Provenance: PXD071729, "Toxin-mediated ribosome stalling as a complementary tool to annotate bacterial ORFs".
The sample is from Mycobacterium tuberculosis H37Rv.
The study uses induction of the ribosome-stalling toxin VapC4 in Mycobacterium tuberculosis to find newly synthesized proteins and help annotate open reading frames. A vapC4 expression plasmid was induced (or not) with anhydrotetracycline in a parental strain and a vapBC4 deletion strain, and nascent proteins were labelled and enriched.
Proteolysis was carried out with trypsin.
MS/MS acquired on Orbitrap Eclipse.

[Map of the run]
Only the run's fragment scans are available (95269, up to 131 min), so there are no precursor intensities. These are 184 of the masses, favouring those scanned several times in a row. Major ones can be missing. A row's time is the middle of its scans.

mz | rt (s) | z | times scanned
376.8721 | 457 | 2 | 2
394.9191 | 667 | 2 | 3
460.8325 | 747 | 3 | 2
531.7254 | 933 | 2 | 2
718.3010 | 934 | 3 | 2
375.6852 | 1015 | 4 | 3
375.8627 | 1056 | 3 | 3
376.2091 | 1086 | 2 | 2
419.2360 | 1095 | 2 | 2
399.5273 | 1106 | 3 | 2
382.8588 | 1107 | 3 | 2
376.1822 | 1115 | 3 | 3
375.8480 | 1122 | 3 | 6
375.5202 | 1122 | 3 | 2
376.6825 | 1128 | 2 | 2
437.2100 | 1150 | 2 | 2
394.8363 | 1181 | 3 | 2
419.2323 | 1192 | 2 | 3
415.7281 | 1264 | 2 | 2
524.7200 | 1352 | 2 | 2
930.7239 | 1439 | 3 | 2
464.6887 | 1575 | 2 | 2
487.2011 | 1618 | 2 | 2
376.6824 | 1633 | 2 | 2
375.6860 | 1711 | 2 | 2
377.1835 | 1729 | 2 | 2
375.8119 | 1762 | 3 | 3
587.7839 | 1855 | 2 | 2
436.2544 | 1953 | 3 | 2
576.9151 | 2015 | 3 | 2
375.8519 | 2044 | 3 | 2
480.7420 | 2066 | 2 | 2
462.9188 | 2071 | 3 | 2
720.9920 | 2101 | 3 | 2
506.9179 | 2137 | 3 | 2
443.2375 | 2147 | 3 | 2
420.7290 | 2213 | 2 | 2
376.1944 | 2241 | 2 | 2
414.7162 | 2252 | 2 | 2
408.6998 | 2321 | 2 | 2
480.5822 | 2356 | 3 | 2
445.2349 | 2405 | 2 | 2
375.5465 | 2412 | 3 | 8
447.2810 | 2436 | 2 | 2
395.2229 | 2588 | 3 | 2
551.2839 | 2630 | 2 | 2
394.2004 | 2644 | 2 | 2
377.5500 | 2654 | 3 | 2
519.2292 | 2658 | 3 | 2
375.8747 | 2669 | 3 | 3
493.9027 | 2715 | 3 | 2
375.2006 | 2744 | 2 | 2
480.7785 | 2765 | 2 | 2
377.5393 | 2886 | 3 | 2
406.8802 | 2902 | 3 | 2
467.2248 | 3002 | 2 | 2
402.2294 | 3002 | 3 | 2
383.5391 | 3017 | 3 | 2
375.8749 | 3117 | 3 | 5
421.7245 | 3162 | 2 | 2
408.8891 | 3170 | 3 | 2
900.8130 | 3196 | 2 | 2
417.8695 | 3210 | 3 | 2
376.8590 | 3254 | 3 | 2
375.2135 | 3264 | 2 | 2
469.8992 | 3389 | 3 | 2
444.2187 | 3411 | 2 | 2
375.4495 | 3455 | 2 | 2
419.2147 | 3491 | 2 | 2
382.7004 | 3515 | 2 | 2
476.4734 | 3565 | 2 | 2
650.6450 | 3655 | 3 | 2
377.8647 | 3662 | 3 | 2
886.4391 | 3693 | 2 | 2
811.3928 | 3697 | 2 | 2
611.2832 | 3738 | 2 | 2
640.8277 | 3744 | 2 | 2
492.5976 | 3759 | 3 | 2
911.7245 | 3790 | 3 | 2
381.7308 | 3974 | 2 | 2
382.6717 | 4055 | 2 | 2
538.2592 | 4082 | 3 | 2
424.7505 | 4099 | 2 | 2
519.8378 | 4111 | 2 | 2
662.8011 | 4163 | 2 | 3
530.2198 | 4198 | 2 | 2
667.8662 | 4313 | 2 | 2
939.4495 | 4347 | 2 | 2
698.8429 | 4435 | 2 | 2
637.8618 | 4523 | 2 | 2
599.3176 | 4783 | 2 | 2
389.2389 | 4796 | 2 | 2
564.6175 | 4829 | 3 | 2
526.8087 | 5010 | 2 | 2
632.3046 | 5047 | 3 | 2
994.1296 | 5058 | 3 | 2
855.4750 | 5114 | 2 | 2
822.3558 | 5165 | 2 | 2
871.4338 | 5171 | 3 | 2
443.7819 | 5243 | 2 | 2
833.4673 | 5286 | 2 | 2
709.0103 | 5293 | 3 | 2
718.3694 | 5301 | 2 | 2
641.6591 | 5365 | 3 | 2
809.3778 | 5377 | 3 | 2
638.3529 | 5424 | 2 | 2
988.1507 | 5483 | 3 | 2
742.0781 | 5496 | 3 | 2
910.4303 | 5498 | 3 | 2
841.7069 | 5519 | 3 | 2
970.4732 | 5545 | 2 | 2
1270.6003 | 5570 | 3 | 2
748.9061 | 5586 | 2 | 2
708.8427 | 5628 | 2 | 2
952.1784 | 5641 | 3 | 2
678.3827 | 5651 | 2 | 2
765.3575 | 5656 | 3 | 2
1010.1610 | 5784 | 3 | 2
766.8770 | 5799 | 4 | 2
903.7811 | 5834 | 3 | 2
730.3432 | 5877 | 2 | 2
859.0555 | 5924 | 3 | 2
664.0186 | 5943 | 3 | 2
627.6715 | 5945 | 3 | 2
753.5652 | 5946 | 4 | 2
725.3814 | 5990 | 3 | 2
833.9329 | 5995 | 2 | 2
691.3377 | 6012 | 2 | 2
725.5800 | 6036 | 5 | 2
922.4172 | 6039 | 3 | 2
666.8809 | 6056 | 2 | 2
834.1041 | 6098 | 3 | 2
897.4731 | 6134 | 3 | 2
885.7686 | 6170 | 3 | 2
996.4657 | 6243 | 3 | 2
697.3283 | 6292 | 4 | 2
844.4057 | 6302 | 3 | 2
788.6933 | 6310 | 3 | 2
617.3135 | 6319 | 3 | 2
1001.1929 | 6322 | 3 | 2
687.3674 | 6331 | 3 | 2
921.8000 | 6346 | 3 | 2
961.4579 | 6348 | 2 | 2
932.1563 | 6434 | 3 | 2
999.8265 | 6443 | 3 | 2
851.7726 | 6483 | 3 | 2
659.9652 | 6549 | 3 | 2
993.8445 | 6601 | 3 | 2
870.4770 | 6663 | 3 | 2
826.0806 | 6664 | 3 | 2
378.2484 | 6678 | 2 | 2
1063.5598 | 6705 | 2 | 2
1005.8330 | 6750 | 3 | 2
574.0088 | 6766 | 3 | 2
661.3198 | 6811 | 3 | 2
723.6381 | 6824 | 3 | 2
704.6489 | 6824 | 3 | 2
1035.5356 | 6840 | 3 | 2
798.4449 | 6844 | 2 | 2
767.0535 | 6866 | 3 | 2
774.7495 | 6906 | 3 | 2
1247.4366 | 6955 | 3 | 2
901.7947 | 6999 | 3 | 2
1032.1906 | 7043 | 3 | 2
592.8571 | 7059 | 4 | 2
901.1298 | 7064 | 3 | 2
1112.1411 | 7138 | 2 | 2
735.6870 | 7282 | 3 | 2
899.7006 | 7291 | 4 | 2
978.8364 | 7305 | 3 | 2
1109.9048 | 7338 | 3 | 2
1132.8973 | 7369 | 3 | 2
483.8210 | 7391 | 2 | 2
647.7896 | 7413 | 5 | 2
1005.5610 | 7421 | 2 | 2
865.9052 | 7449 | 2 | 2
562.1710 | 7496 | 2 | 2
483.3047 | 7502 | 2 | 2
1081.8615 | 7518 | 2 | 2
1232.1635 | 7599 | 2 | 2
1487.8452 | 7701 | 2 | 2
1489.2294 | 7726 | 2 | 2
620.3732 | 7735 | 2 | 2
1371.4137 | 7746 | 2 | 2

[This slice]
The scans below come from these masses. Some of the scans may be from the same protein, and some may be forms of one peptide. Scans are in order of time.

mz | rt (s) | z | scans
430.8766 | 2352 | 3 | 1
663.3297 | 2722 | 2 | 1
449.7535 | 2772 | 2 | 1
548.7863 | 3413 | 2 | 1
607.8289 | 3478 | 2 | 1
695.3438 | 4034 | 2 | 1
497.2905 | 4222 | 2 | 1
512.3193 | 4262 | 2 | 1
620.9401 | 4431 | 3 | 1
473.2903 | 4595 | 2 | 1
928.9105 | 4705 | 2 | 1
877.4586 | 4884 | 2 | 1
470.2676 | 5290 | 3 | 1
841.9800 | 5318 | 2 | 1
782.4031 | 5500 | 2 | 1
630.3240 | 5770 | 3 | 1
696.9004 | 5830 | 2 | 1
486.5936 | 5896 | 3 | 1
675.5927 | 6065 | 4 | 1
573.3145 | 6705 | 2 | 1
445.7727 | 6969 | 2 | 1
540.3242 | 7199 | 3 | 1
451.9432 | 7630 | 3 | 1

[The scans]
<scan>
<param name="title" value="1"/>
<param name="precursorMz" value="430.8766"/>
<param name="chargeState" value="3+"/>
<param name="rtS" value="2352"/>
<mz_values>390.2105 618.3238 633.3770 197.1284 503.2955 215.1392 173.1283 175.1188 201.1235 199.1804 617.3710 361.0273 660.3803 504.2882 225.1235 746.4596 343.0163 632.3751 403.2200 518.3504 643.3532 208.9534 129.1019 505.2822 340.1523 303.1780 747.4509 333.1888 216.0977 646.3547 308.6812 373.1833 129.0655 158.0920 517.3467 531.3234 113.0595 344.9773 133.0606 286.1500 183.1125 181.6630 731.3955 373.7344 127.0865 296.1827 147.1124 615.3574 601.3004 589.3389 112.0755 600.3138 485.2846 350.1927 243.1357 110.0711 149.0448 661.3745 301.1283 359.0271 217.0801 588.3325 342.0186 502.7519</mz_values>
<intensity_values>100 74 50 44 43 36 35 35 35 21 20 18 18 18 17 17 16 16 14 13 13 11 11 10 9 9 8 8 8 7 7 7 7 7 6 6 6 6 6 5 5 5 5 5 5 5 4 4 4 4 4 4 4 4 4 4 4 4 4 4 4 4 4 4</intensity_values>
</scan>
Interpretation: unknown

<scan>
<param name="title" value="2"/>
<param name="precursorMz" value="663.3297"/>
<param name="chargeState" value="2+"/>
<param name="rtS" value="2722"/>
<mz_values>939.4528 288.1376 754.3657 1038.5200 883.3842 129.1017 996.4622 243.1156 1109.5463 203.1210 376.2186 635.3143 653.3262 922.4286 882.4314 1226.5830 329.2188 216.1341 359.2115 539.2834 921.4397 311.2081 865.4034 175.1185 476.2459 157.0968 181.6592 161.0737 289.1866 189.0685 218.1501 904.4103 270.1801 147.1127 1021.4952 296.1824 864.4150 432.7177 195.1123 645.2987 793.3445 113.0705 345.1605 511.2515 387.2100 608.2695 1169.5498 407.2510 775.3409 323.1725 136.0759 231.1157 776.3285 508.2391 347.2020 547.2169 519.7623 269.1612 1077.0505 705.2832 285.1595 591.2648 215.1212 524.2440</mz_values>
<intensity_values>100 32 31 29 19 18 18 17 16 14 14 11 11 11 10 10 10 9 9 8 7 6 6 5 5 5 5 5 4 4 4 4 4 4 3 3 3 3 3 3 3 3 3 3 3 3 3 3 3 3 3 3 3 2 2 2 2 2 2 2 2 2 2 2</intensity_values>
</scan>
Interpretation: VGMVGQTNYSAAK
Confidence: 99%
Assignments: 129.1017 a2; 136.0759 Imm-Y; 147.1127 y1; 157.0968 b2; 161.0737 internal-GM-CO; 189.0685 internal-GM; 203.1210 internal-MV-CO; 218.1501 y2; 231.1157 internal-MV; 288.1376 b3; 289.1866 y3; 345.1605 internal-GMVG; 359.2115 a4; 376.2186 y4; 387.2100 b4; 432.7177 y8-H2O++; 511.2515 y10-NH3++; 519.7623 y10++; 539.2834 y5; 635.3143 y6-H2O; 653.3262 y6; 754.3657 y7; 864.4150 y8-H2O; 865.4034 y8-NH3; 882.4314 y8; 921.4397 y9-H2O; 922.4286 y9-NH3; 939.4528 y9; 1021.4952 y10-NH3; 1038.5200 y10; 1226.5830 y12
Probably mixed in: SKLIEYDETAR (2+), giving 175.1185 y1; 216.1341 b2; 329.2188 b3; 347.2020 y3; 476.2459 y4; 883.3842 y7; 996.4622 y8; 1109.5463 y9

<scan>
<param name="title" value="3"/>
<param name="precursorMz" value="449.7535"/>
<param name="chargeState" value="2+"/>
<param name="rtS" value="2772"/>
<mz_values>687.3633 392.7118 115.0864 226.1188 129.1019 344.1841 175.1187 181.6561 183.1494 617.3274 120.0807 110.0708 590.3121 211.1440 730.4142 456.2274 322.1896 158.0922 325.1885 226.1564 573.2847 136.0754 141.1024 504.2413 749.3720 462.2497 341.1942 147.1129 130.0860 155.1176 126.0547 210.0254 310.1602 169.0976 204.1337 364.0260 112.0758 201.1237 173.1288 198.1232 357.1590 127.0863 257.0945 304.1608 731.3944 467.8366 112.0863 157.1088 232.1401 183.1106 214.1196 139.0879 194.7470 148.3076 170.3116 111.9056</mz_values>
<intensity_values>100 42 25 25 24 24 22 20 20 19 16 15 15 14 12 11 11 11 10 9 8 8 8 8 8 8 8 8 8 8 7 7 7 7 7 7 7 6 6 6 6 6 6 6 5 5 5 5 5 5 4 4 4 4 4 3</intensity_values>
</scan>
Interpretation: APLLAEER
Confidence: 90%
Other possibilities: LPPQMVGR at M+1, probability 5%
The evidence is split between these peptides.
Assignments, taking the likeliest candidate: 112.0863 Imm-R-NH3; 141.1024 a2; 157.1088 y1-H2O; 158.0922 y1-NH3; 169.0976 b2; 175.1187 y1; 304.1608 y2; 504.2413 y4; 617.3274 y5; 730.4142 y6

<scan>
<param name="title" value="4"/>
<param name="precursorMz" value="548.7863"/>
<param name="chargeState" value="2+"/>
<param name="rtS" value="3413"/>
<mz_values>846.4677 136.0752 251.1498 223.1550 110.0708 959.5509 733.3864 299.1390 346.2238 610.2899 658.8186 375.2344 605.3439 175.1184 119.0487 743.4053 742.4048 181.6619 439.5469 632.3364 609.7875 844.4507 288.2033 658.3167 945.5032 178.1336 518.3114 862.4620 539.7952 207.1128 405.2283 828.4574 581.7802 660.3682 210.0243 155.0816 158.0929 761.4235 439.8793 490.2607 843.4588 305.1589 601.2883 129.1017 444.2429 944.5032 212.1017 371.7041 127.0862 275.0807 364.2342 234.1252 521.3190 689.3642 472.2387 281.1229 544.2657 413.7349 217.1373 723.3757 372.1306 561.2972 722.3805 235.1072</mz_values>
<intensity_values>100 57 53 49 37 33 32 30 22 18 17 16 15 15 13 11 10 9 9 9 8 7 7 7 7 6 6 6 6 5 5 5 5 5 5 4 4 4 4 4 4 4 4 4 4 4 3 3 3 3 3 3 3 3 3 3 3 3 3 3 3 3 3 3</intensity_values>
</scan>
Interpretation: YATTGSLDIR
Confidence: 75%
Assignments: 136.0752 Imm-Y; 158.0929 y1-NH3; 175.1184 y1; 207.1128 a2; 235.1072 b2; 288.2033 y2; 660.3682 y6; 743.4053 y7-H2O; 761.4235 y7; 844.4507 y8-H2O; 862.4620 y8
Probably mixed in: HLLTAADLSR (2+), giving 251.1498 b2; 364.2342 b3; 375.2344 y3; 490.2607 y4; 561.2972 y5; 632.3364 y6; 722.3805 b7; 733.3864 y7; 846.4677 y8; 959.5509 y9

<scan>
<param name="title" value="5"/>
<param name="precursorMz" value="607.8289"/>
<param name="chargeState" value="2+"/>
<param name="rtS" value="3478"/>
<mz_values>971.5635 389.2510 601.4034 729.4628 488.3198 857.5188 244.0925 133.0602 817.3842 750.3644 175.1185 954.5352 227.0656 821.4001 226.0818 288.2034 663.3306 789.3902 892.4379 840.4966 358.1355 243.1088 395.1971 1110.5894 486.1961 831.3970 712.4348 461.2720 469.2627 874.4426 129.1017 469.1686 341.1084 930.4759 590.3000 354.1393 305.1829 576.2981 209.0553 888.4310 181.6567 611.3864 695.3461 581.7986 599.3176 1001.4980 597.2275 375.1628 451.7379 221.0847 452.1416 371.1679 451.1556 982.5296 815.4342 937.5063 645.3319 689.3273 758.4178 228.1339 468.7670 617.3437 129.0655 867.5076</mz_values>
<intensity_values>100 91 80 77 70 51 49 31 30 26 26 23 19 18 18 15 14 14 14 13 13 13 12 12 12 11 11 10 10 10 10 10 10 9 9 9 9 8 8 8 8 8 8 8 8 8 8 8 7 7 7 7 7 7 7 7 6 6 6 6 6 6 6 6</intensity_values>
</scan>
Interpretation: DQNQQLVTLR
Confidence: 99%
Assignments: 175.1185 y1; 226.0818 b2-H2O; 227.0656 b2-NH3; 243.1088 internal-QN; 244.0925 b2; 288.2034 y2; 341.1084 b3-NH3; 358.1355 b3; 371.1679 internal-QNQ; 389.2510 y3; 469.1686 b4-NH3; 486.1961 b4; 488.3198 y4; 597.2275 b5-NH3; 599.3176 prec-NH3++; 601.4034 y5; 712.4348 y6-NH3; 729.4628 y6; 840.4966 y7-NH3; 857.5188 y7; 954.5352 y8-NH3; 971.5635 y8
Probably mixed in: GDYREPVLAASSDGVGTK (3+), giving 305.1829 y3; 461.2720 y5; 576.2981 y6; 663.3306 y7; 750.3644 y8; 817.3842 b7; 821.4001 y9; 892.4379 y10

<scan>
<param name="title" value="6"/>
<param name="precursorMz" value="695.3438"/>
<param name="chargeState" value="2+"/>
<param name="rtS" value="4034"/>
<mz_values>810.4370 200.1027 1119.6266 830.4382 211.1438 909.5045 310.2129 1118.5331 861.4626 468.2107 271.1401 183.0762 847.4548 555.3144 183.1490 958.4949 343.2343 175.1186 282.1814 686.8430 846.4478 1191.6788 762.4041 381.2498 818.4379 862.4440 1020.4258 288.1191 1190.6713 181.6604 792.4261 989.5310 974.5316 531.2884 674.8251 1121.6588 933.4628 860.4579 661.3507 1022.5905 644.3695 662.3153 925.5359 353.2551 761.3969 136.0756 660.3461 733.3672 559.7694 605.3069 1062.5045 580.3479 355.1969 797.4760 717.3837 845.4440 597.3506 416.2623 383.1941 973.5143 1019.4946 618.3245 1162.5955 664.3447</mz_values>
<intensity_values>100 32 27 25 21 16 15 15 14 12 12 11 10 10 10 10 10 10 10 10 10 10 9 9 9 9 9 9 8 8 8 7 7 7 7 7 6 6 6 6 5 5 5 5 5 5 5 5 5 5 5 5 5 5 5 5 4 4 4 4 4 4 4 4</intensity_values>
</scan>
Interpretation: TGIC(cam)QGELDQLR
Confidence: 90%
Assignments: 175.1186 y1; 416.2623 y3; 531.2884 y4; 559.7694 y9++; 644.3695 y5; 830.4382 y7; 958.4949 y8; 1118.5331 y9

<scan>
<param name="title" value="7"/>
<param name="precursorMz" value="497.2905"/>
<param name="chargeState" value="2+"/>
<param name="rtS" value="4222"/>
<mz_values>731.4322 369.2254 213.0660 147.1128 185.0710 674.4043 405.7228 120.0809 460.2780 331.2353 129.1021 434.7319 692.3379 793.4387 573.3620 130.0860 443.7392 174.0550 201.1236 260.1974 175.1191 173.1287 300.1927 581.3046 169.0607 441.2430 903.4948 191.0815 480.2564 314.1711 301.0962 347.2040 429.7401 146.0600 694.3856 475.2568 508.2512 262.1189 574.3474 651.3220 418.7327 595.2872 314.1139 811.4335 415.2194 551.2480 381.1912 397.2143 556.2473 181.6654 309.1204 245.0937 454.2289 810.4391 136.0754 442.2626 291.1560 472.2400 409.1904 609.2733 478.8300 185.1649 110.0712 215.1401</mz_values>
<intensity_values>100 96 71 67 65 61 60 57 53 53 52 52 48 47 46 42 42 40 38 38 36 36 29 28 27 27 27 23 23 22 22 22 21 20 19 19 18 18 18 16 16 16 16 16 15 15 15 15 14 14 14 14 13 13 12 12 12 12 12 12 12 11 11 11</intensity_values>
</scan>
Interpretation: SLVLPDPPR
Confidence: 98%
Assignments: 173.1287 a2; 175.1191 y1; 201.1236 b2; 291.1560 y5++; 300.1927 b3; 369.2254 y3; 581.3046 y5; 694.3856 y6

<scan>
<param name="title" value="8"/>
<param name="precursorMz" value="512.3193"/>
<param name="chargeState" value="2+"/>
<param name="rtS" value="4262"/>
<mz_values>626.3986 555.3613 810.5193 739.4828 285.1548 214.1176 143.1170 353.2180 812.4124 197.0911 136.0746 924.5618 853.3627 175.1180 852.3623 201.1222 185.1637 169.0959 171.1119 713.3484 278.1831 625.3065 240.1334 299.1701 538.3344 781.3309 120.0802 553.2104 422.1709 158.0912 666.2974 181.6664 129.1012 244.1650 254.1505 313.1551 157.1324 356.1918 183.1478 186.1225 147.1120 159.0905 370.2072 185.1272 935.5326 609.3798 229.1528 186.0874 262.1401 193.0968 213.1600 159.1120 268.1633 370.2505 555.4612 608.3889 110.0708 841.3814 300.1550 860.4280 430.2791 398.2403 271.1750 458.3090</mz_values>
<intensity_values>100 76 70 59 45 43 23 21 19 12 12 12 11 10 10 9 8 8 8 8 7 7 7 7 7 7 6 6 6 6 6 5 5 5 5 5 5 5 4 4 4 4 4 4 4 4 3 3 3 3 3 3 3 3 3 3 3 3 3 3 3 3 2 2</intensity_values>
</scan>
Interpretation: VNAIAPGLIR
Confidence: 99%
Assignments: 143.1170 internal-GL-CO; 157.1324 internal-AI-CO; 158.0912 y1-NH3; 169.0959 internal-AP; 171.1119 internal-GL; 175.1180 y1; 185.1272 internal-AI; 186.0874 internal-NA; 186.1225 a2; 197.0911 b2-NH3; 214.1176 b2; 268.1633 internal-PGL; 271.1750 y2-NH3; 278.1831 y5++; 285.1548 b3; 299.1701 internal-NAI; 353.2180 internal-AIAP; 370.2072 internal-NAIA; 398.2403 b4; 458.3090 y4; 538.3344 y5-NH3; 555.3613 y5; 626.3986 y6; 739.4828 y7; 810.5193 y8; 924.5618 y9

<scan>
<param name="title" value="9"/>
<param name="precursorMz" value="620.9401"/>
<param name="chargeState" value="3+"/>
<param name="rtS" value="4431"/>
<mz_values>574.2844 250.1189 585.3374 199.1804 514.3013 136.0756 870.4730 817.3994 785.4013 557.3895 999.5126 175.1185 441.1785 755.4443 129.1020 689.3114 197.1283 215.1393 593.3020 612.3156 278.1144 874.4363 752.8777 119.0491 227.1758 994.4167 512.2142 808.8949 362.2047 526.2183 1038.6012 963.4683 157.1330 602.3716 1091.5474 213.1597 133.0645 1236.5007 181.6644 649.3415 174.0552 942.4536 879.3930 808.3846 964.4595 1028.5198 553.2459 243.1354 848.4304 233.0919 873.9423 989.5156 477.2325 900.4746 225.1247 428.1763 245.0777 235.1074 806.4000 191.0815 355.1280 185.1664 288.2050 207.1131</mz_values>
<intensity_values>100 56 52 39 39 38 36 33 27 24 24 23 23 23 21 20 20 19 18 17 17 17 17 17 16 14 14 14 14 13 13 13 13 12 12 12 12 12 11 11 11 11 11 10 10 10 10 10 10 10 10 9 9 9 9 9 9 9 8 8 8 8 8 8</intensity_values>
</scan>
Interpretation: NYYALGGQDW(kyn)DPDQSK
Confidence: 90%
Assignments: 129.1020 y1-H2O; 136.0756 Imm-Y; 250.1189 a2; 278.1144 b2; 362.2047 y3; 428.1763 internal-PDQS; 441.1785 b3; 477.2325 y4; 512.2142 b4; 574.2844 y5; 689.3114 y6; 879.3930 y7; 994.4167 y8

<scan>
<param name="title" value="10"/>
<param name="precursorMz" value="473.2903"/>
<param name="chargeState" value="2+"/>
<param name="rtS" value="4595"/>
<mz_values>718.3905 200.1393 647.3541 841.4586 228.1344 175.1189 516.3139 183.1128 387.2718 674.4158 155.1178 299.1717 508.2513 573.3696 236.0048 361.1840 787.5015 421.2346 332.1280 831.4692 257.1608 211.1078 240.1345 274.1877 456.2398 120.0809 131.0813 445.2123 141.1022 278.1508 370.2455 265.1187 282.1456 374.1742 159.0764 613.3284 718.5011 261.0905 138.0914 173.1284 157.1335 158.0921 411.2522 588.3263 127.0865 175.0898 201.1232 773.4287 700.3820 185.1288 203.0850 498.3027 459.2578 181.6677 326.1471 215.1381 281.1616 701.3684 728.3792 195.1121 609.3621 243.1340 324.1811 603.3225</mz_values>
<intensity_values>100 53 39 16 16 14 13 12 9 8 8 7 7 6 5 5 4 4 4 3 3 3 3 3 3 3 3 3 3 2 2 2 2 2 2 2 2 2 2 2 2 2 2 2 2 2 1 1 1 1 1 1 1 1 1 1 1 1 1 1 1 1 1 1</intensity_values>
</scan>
Interpretation: SALTTALLR
Confidence: 90%
Assignments: 131.0813 a2; 158.0921 y1-NH3; 159.0764 b2; 175.1189 y1; 456.2398 b5-H2O; 573.3696 y5; 674.4158 y6; 787.5015 y7
Probably mixed in: NLAMELVR (2+), giving 228.1344 b2; 274.1877 y2; 299.1717 b3; 387.2718 y3; 516.3139 y4; 647.3541 y5; 718.3905 y6; 831.4692 y7

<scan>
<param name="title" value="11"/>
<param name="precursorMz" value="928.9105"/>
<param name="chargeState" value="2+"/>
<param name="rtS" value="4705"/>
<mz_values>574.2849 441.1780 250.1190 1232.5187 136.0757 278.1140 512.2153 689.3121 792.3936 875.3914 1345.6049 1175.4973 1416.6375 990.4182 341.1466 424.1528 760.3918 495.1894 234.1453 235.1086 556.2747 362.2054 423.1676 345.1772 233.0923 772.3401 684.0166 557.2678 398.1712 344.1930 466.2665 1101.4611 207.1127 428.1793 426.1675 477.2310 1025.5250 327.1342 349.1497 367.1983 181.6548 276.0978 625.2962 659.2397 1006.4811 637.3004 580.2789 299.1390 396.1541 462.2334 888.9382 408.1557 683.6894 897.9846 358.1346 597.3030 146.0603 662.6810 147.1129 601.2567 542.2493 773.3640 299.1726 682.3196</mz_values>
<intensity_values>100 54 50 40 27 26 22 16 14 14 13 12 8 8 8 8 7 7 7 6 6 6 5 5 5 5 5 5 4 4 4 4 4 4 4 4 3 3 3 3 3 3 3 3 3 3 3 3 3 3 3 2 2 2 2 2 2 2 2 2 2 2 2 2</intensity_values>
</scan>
Against scan 9, this peptide measures about 3.99 Da lighter. Shared peaks include scan 9's b2, b3, b4, y3, y4, y5 and y6. Shifted by that mass: that scan's y7 to 875.3914, y8 to 990.4182.
Interpretation: NYYALGGQDWDPDQSK
Confidence: 99%
Assignments: 136.0757 Imm-Y; 147.1129 y1; 207.1127 internal-YA-CO; 234.1453 y2; 235.1086 internal-YA; 250.1190 a2; 278.1140 b2; 299.1390 internal-YY-CO; 299.1726 internal-ALGG; 327.1342 internal-YY; 341.1466 internal-PDQ; 344.1930 y3-H2O; 345.1772 y3-NH3; 358.1346 internal-GGQD; 362.2054 y3; 398.1712 internal-YYA; 423.1676 b3-H2O; 424.1528 b3-NH3; 428.1793 internal-PDQS; 441.1780 b3; 477.2310 y4; 495.1894 b4-NH3; 512.2153 b4; 556.2747 y5-H2O; 574.2849 y5; 597.3030 a5; 625.2962 b5; 682.3196 b6; 689.3121 y6; 875.3914 y7; 990.4182 y8; 1175.4973 y10; 1232.5187 y11; 1345.6049 y12; 1416.6375 y13

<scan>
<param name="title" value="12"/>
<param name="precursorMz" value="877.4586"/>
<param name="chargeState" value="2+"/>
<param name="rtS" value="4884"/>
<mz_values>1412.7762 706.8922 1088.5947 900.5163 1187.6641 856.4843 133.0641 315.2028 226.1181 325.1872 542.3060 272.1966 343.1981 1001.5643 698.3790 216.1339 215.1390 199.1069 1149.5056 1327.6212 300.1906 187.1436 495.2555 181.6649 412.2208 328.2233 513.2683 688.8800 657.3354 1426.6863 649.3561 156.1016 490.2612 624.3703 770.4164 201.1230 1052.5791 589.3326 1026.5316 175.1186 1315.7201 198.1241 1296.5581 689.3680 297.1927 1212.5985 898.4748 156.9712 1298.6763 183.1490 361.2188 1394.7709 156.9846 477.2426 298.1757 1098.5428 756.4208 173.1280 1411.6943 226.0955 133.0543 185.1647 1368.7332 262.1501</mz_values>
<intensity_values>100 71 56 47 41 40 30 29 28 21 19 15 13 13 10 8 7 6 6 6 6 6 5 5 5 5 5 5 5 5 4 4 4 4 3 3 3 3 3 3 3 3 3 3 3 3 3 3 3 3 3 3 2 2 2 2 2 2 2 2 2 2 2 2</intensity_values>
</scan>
Interpretation: TLLVDDAQQLDPQAAR
Confidence: 90%
Assignments: 175.1186 y1; 187.1436 a2; 215.1390 b2; 328.2233 b3; 542.3060 y5; 770.4164 y7; 898.4748 y8; 1026.5316 y9; 1212.5985 b11; 1327.6212 y12; 1426.6863 y13

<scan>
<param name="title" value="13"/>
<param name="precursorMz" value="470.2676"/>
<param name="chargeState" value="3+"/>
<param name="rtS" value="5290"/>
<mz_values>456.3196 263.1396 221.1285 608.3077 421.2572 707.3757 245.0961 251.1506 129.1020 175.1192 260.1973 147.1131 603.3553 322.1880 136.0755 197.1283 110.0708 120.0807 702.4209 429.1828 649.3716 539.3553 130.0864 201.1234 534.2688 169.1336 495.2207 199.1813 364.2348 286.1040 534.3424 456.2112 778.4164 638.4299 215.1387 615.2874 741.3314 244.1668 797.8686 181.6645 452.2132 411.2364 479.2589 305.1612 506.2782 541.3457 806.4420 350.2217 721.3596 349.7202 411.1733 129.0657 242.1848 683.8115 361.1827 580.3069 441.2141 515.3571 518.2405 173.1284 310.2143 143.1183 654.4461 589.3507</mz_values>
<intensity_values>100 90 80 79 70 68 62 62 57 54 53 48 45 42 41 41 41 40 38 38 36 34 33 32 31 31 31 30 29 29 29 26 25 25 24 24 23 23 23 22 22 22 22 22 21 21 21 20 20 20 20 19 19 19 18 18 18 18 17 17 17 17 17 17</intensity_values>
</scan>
Interpretation: IHLDEVVM(ox)PVLK
Confidence: 99%
Assignments: 110.0708 Imm-H; 129.1020 y1-H2O; 130.0864 y1-NH3; 147.1131 y1; 242.1848 y2-H2O; 251.1506 b2; 260.1973 y2; 310.2143 internal-PVL; 364.2348 b3; 456.3196 y4; 479.2589 b4; 495.2207 internal-HLDE; 539.3553 y5-CH4SO; 580.3069 a5; 603.3553 y5; 608.3077 b5; 702.4209 y6; 707.3757 b6; 806.4420 b7

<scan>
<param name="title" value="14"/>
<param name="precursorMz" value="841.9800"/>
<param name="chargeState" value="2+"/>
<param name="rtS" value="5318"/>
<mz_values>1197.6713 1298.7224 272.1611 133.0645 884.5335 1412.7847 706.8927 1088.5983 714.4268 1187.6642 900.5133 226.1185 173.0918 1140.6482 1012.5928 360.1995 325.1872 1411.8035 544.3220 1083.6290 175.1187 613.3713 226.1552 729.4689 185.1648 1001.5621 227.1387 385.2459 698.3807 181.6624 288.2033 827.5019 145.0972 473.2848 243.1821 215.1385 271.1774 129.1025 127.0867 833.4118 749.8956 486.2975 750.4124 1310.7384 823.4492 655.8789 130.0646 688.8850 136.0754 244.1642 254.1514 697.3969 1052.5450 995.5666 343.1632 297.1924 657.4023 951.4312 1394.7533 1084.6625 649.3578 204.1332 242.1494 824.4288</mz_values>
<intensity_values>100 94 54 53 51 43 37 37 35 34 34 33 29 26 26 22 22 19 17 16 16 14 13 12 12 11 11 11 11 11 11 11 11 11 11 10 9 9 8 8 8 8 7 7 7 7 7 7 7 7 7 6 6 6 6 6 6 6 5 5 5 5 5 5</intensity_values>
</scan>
Interpretation: TAVITGGAQGLGLAIGQR
Confidence: 99%
Assignments: 145.0972 a2; 173.0918 b2; 175.1187 y1; 215.1385 internal-IT; 242.1494 internal-GLA; 244.1642 a3; 254.1514 b3-H2O; 272.1611 b3; 360.1995 y3; 385.2459 b4; 473.2848 y4; 486.2975 b5; 544.3220 y5; 657.4023 y6; 697.3969 y7-NH3; 714.4268 y7; 827.5019 y8; 884.5335 y9; 995.5666 y10-NH3; 1012.5928 y10; 1083.6290 y11; 1140.6482 y12; 1197.6713 y13; 1298.7224 y14; 1411.8035 y15

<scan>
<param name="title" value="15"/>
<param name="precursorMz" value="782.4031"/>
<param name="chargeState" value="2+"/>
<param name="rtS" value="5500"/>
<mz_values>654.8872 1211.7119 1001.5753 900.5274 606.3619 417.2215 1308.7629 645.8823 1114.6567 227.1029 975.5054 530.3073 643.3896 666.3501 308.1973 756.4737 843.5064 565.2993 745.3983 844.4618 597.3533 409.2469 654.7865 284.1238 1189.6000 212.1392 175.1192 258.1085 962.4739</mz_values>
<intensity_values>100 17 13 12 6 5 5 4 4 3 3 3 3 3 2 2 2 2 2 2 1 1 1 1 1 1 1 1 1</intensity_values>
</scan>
Interpretation: FGGLDVMVNNAGITR
Confidence: 90%
Assignments: 175.1192 y1; 745.3983 y7; 844.4618 y8; 975.5054 y9; 1189.6000 y11

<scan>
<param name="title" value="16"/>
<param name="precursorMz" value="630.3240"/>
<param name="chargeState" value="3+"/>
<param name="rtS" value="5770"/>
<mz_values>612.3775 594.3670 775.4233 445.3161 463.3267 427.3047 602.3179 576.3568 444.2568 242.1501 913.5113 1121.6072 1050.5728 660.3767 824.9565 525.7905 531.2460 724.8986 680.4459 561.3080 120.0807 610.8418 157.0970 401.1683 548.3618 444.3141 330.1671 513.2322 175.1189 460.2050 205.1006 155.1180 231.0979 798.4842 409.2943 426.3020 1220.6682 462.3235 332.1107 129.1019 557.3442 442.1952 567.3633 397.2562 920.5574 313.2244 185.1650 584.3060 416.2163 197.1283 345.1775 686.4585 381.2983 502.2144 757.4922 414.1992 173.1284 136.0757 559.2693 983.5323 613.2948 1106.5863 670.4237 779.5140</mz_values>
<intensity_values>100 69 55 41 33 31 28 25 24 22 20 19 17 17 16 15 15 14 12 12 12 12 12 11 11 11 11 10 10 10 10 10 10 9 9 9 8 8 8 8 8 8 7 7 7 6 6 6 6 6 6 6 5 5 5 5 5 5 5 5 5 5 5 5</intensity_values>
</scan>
Interpretation: TMTEEQFDQVIAVHLK
Confidence: 90%
Assignments: 120.0807 Imm-F; 129.1019 y1-H2O; 205.1006 a2; 397.2562 y3; 567.3633 y5; 680.4459 y6; 779.5140 y7
Probably mixed in: AGLVTEVVAHDQLLPTAR (3+), giving 175.1189 y1; 242.1501 b3; 444.2568 y4; 557.3442 y5; 670.4237 y6; 798.4842 y7; 913.5113 y8; 1050.5728 y9; 1121.6072 y10; 1220.6682 y11

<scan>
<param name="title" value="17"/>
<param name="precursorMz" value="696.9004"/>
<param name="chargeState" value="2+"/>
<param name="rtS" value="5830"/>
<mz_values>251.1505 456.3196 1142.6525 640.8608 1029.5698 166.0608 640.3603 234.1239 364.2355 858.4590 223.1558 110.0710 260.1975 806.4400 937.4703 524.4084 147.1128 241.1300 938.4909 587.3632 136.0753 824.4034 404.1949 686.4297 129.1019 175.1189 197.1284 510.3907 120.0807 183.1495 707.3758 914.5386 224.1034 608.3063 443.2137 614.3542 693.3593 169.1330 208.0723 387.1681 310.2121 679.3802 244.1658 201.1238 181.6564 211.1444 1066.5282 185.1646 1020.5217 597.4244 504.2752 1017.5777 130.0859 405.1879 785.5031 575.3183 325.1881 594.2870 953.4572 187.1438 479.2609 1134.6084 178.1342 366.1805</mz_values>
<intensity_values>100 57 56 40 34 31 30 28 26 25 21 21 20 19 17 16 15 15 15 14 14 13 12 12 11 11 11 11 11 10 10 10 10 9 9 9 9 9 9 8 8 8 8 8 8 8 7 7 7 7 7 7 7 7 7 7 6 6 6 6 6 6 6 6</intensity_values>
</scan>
Against scan 13, this peptide measures about 15.99 Da lighter. Shared peaks include that scan's b3, b4, b5, b6, b7, y1, y2 and y4. Shifted by that mass: scan 13's y5 to 587.3632, y6 to 686.4297.
Interpretation: IHLDEVVMPVLK
Confidence: 99%
Assignments: 110.0710 Imm-H; 129.1019 y1-H2O; 130.0859 y1-NH3; 147.1128 y1; 169.1330 internal-PV-CO; 197.1284 internal-PV; 223.1558 a2; 251.1505 b2; 260.1975 y2; 310.2121 internal-PVL; 364.2355 b3; 366.1805 internal-HLD; 443.2137 internal-DEVV; 456.3196 y4; 479.2609 b4; 587.3632 y5; 608.3063 b5; 640.3603 y11++; 640.8608 y11++ M+1; 679.3802 a6; 686.4297 y6; 707.3758 b6; 785.5031 y7; 806.4400 b7; 914.5386 y8; 1029.5698 y9; 1142.6525 y10

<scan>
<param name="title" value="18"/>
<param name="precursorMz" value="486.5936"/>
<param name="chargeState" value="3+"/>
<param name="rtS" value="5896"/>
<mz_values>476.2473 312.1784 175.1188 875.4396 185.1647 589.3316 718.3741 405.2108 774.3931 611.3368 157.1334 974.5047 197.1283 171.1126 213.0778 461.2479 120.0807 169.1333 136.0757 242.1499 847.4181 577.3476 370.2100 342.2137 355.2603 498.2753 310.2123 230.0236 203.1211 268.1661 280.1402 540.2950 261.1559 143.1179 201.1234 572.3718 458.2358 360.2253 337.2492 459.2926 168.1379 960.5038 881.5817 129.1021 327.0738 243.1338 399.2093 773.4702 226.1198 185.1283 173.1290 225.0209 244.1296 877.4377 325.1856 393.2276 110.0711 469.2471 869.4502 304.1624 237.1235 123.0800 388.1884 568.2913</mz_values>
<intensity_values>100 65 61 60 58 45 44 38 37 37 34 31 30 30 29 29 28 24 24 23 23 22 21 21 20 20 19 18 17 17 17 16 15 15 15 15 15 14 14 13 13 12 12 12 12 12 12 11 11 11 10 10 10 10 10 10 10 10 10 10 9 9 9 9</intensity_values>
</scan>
Interpretation: MVAPVLEEIATER
Confidence: 99%
Assignments: 175.1188 y1; 203.1211 a2; 268.1661 internal-VAP; 304.1624 y2; 310.2123 internal-PVL; 399.2093 b4; 405.2108 y3; 458.2358 y4-H2O; 476.2473 y4; 498.2753 b5; 589.3316 y5; 718.3741 y6; 847.4181 y7; 869.4502 b8; 960.5038 y8
Probably mixed in: LGAAGLVTYALDHR (3+), giving 171.1126 b2; 242.1499 b3; 312.1784 y2; 370.2100 b5; 774.3931 y6; 875.4396 y7; 974.5047 y8

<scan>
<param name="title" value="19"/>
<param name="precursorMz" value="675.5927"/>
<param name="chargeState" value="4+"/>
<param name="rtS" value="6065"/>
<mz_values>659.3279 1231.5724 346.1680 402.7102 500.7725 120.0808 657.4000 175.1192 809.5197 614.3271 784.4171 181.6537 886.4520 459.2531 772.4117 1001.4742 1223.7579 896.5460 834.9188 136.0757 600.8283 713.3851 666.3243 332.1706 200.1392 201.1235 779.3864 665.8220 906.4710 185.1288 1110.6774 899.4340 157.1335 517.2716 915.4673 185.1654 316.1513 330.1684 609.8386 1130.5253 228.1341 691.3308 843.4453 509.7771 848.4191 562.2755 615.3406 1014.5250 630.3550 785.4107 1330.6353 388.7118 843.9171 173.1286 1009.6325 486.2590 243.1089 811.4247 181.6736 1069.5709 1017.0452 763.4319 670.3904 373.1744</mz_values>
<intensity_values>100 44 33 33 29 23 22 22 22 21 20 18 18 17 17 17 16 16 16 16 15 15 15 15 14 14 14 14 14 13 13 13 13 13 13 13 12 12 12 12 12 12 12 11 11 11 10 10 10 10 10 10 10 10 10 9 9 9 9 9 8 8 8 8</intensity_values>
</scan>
Interpretation: LSDVAQVAMVQNLVTEDNLPSYHR
Confidence: 99%
Assignments: 136.0757 Imm-Y; 173.1286 a2; 175.1192 y1; 200.1392 internal-QV-CO; 201.1235 b2; 228.1341 internal-QV; 243.1089 internal-QN; 316.1513 b3; 330.1684 y5++; 373.1744 internal-SDVA; 486.2590 b5; 562.2755 y4; 659.3279 y5; 665.8220 y11++; 666.3243 y11++ M+1; 713.3851 b7; 772.4117 y6; 779.3864 y13++; 784.4171 b8; 886.4520 y7; 915.4673 b9; 1001.4742 y8; 1014.5250 b10; 1130.5253 y9; 1231.5724 y10; 1330.6353 y11
Probably mixed in: GRENPHILTLSPPILLEK (3+), giving 691.3308 b6; 809.5197 y7; 896.5460 y8; 1009.6325 y9; 1110.6774 y10; 1223.7579 y11

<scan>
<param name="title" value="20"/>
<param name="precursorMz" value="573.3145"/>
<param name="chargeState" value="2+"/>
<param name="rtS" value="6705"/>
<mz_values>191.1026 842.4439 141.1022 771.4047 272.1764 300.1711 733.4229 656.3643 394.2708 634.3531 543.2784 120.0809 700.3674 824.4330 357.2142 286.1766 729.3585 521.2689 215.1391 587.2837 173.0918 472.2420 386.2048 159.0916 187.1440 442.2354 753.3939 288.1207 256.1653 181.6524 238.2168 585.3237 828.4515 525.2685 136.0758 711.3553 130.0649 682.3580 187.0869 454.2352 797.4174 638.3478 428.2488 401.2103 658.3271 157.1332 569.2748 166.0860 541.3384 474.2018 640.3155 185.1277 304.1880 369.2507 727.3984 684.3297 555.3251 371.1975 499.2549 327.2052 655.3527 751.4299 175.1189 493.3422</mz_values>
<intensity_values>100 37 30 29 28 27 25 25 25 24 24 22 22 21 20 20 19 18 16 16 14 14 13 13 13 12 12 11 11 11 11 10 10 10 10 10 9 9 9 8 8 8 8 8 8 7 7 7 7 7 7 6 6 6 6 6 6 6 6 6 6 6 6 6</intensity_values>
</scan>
Interpretation: LWTDALAALTA
Confidence: 99%
Assignments: 157.1332 internal-AL-CO; 159.0916 Imm-W; 173.0918 y2-H2O; 185.1277 internal-AL; 187.1440 internal-LT-CO; 191.1026 y2; 215.1391 internal-LT; 256.1653 internal-ALA; 272.1764 a2; 286.1766 y3-H2O; 288.1207 internal-TDA; 300.1711 b2; 304.1880 y3; 327.2052 internal-ALAA; 357.2142 y4-H2O; 369.2507 internal-LAAL; 428.2488 y5-H2O; 474.2018 internal-WTDA; 541.3384 y6-H2O; 569.2748 b5-H2O; 587.2837 b5; 682.3580 b6-H2O; 700.3674 b6; 727.3984 y8-H2O; 753.3939 b7-H2O; 771.4047 b7; 824.4330 b8-H2O; 828.4515 y9-H2O; 842.4439 b8

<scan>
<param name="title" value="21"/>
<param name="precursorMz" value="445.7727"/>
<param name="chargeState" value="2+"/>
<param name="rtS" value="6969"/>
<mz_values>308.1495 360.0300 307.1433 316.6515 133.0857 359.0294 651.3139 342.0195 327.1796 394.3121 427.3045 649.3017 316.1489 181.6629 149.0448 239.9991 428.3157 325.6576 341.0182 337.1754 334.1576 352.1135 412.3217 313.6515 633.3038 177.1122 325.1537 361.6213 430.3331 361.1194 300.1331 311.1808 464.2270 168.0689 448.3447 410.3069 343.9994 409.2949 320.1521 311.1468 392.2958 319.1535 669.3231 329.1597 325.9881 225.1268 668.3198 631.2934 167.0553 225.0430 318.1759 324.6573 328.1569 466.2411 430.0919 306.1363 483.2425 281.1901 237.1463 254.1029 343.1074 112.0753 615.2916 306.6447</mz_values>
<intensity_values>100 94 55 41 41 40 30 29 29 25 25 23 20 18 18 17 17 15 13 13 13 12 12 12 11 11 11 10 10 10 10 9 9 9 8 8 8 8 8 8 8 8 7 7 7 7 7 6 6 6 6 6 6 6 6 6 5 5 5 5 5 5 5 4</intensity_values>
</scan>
Interpretation: no reliable match

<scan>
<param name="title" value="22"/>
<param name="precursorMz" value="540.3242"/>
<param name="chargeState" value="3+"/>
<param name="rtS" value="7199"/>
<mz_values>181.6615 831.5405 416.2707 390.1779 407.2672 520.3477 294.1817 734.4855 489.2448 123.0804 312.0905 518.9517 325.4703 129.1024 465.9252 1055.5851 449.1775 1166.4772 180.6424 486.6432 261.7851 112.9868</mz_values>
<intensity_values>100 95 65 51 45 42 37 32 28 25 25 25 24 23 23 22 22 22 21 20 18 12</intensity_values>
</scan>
Interpretation: NFQVVSIPTLILFK
Confidence: 99%
Assignments: 129.1024 y1-H2O; 294.1817 y2; 390.1779 b3; 407.2672 y3; 416.2707 y7++; 489.2448 b4; 520.3477 y4; 734.4855 y6; 831.5405 y7

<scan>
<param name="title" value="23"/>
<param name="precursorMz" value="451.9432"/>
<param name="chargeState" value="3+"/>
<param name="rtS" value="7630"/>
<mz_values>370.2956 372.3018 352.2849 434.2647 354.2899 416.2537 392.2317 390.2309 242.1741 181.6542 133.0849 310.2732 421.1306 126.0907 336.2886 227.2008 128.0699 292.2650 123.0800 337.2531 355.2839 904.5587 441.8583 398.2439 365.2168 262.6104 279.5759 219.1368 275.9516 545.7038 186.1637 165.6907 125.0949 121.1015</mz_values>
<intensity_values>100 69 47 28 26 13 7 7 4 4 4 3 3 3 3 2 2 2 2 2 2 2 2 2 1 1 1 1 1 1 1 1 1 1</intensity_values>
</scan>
Interpretation: unidentified

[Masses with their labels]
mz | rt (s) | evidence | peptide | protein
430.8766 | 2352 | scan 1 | unknown | -
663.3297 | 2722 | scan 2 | VGMVGQTNYSAAK | fabG2
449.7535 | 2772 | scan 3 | APLLAEER | DNA 3'-5' helicase (O53348)
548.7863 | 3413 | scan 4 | YATTGSLDIR (uncertain) | Conserved protein (O53409), if the peptide is right
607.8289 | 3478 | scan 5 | DQNQQLVTLR | ahpE
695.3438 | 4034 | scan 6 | TGIC(cam)QGELDQLR | ahpE
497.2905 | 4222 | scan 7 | SLVLPDPPR | Conserved protein (O53409)
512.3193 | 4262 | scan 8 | VNAIAPGLIR | fabG2
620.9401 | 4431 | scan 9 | NYYALGGQDW(kyn)DPDQSK | desA1
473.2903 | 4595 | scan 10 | SALTTALLR | DNA 3'-5' helicase (O53348)
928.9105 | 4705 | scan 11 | NYYALGGQDWDPDQSK | desA1
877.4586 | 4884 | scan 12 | TLLVDDAQQLDPQAAR | DNA 3'-5' helicase (O53348)
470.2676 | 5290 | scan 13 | IHLDEVVM(ox)PVLK | desA1
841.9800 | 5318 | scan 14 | TAVITGGAQGLGLAIGQR | fabG2
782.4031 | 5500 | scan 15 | FGGLDVMVNNAGITR | fabG2
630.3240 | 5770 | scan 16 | TMTEEQFDQVIAVHLK | fabG2
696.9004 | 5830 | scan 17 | IHLDEVVMPVLK | desA1
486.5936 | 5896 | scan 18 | MVAPVLEEIATER | trxA
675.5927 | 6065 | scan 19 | LSDVAQVAMVQNLVTEDNLPSYHR | desA1
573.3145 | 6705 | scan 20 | LWTDALAALTA | ahpE
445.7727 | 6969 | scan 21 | unknown | -
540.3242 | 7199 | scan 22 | NFQVVSIPTLILFK | trxA
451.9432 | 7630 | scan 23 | unknown | -

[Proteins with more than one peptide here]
- Scans 2, 8, 14, 15 and 16: 5 peptides of Uncharacterized oxidoreductase Rv1350 (fabG2, P9WGR9). These scans cover residues 9-26, 81-95, 101-116, 147-159 and 180-189 of its 247 residues.
- Scans 3, 10 and 12: 3 peptides of DNA 3'-5' helicase (Rv3202c, O53348). These scans cover residues 67-75, 251-266 and 668-675 of its 1055 residues.
- Scans 5, 6 and 20: 3 peptides of Alkyl hydroperoxide reductase E (ahpE, P9WIE3). These scans cover residues 15-24, 42-53 and 143-153 of its 153 residues.
- Scans 9, 11, 13, 17 and 19: 3 peptides of Putative acyl-[acyl-carrier-protein] desaturase DesA1 (desA1, P9WNZ7). These scans cover residues 45-84 and 257-268 of its 338 residues.
- Scans 18 and 22: 2 peptides of Thioredoxin (trxA, P9WG67). These scans cover residues 42-54 and 74-87 of its 116 residues.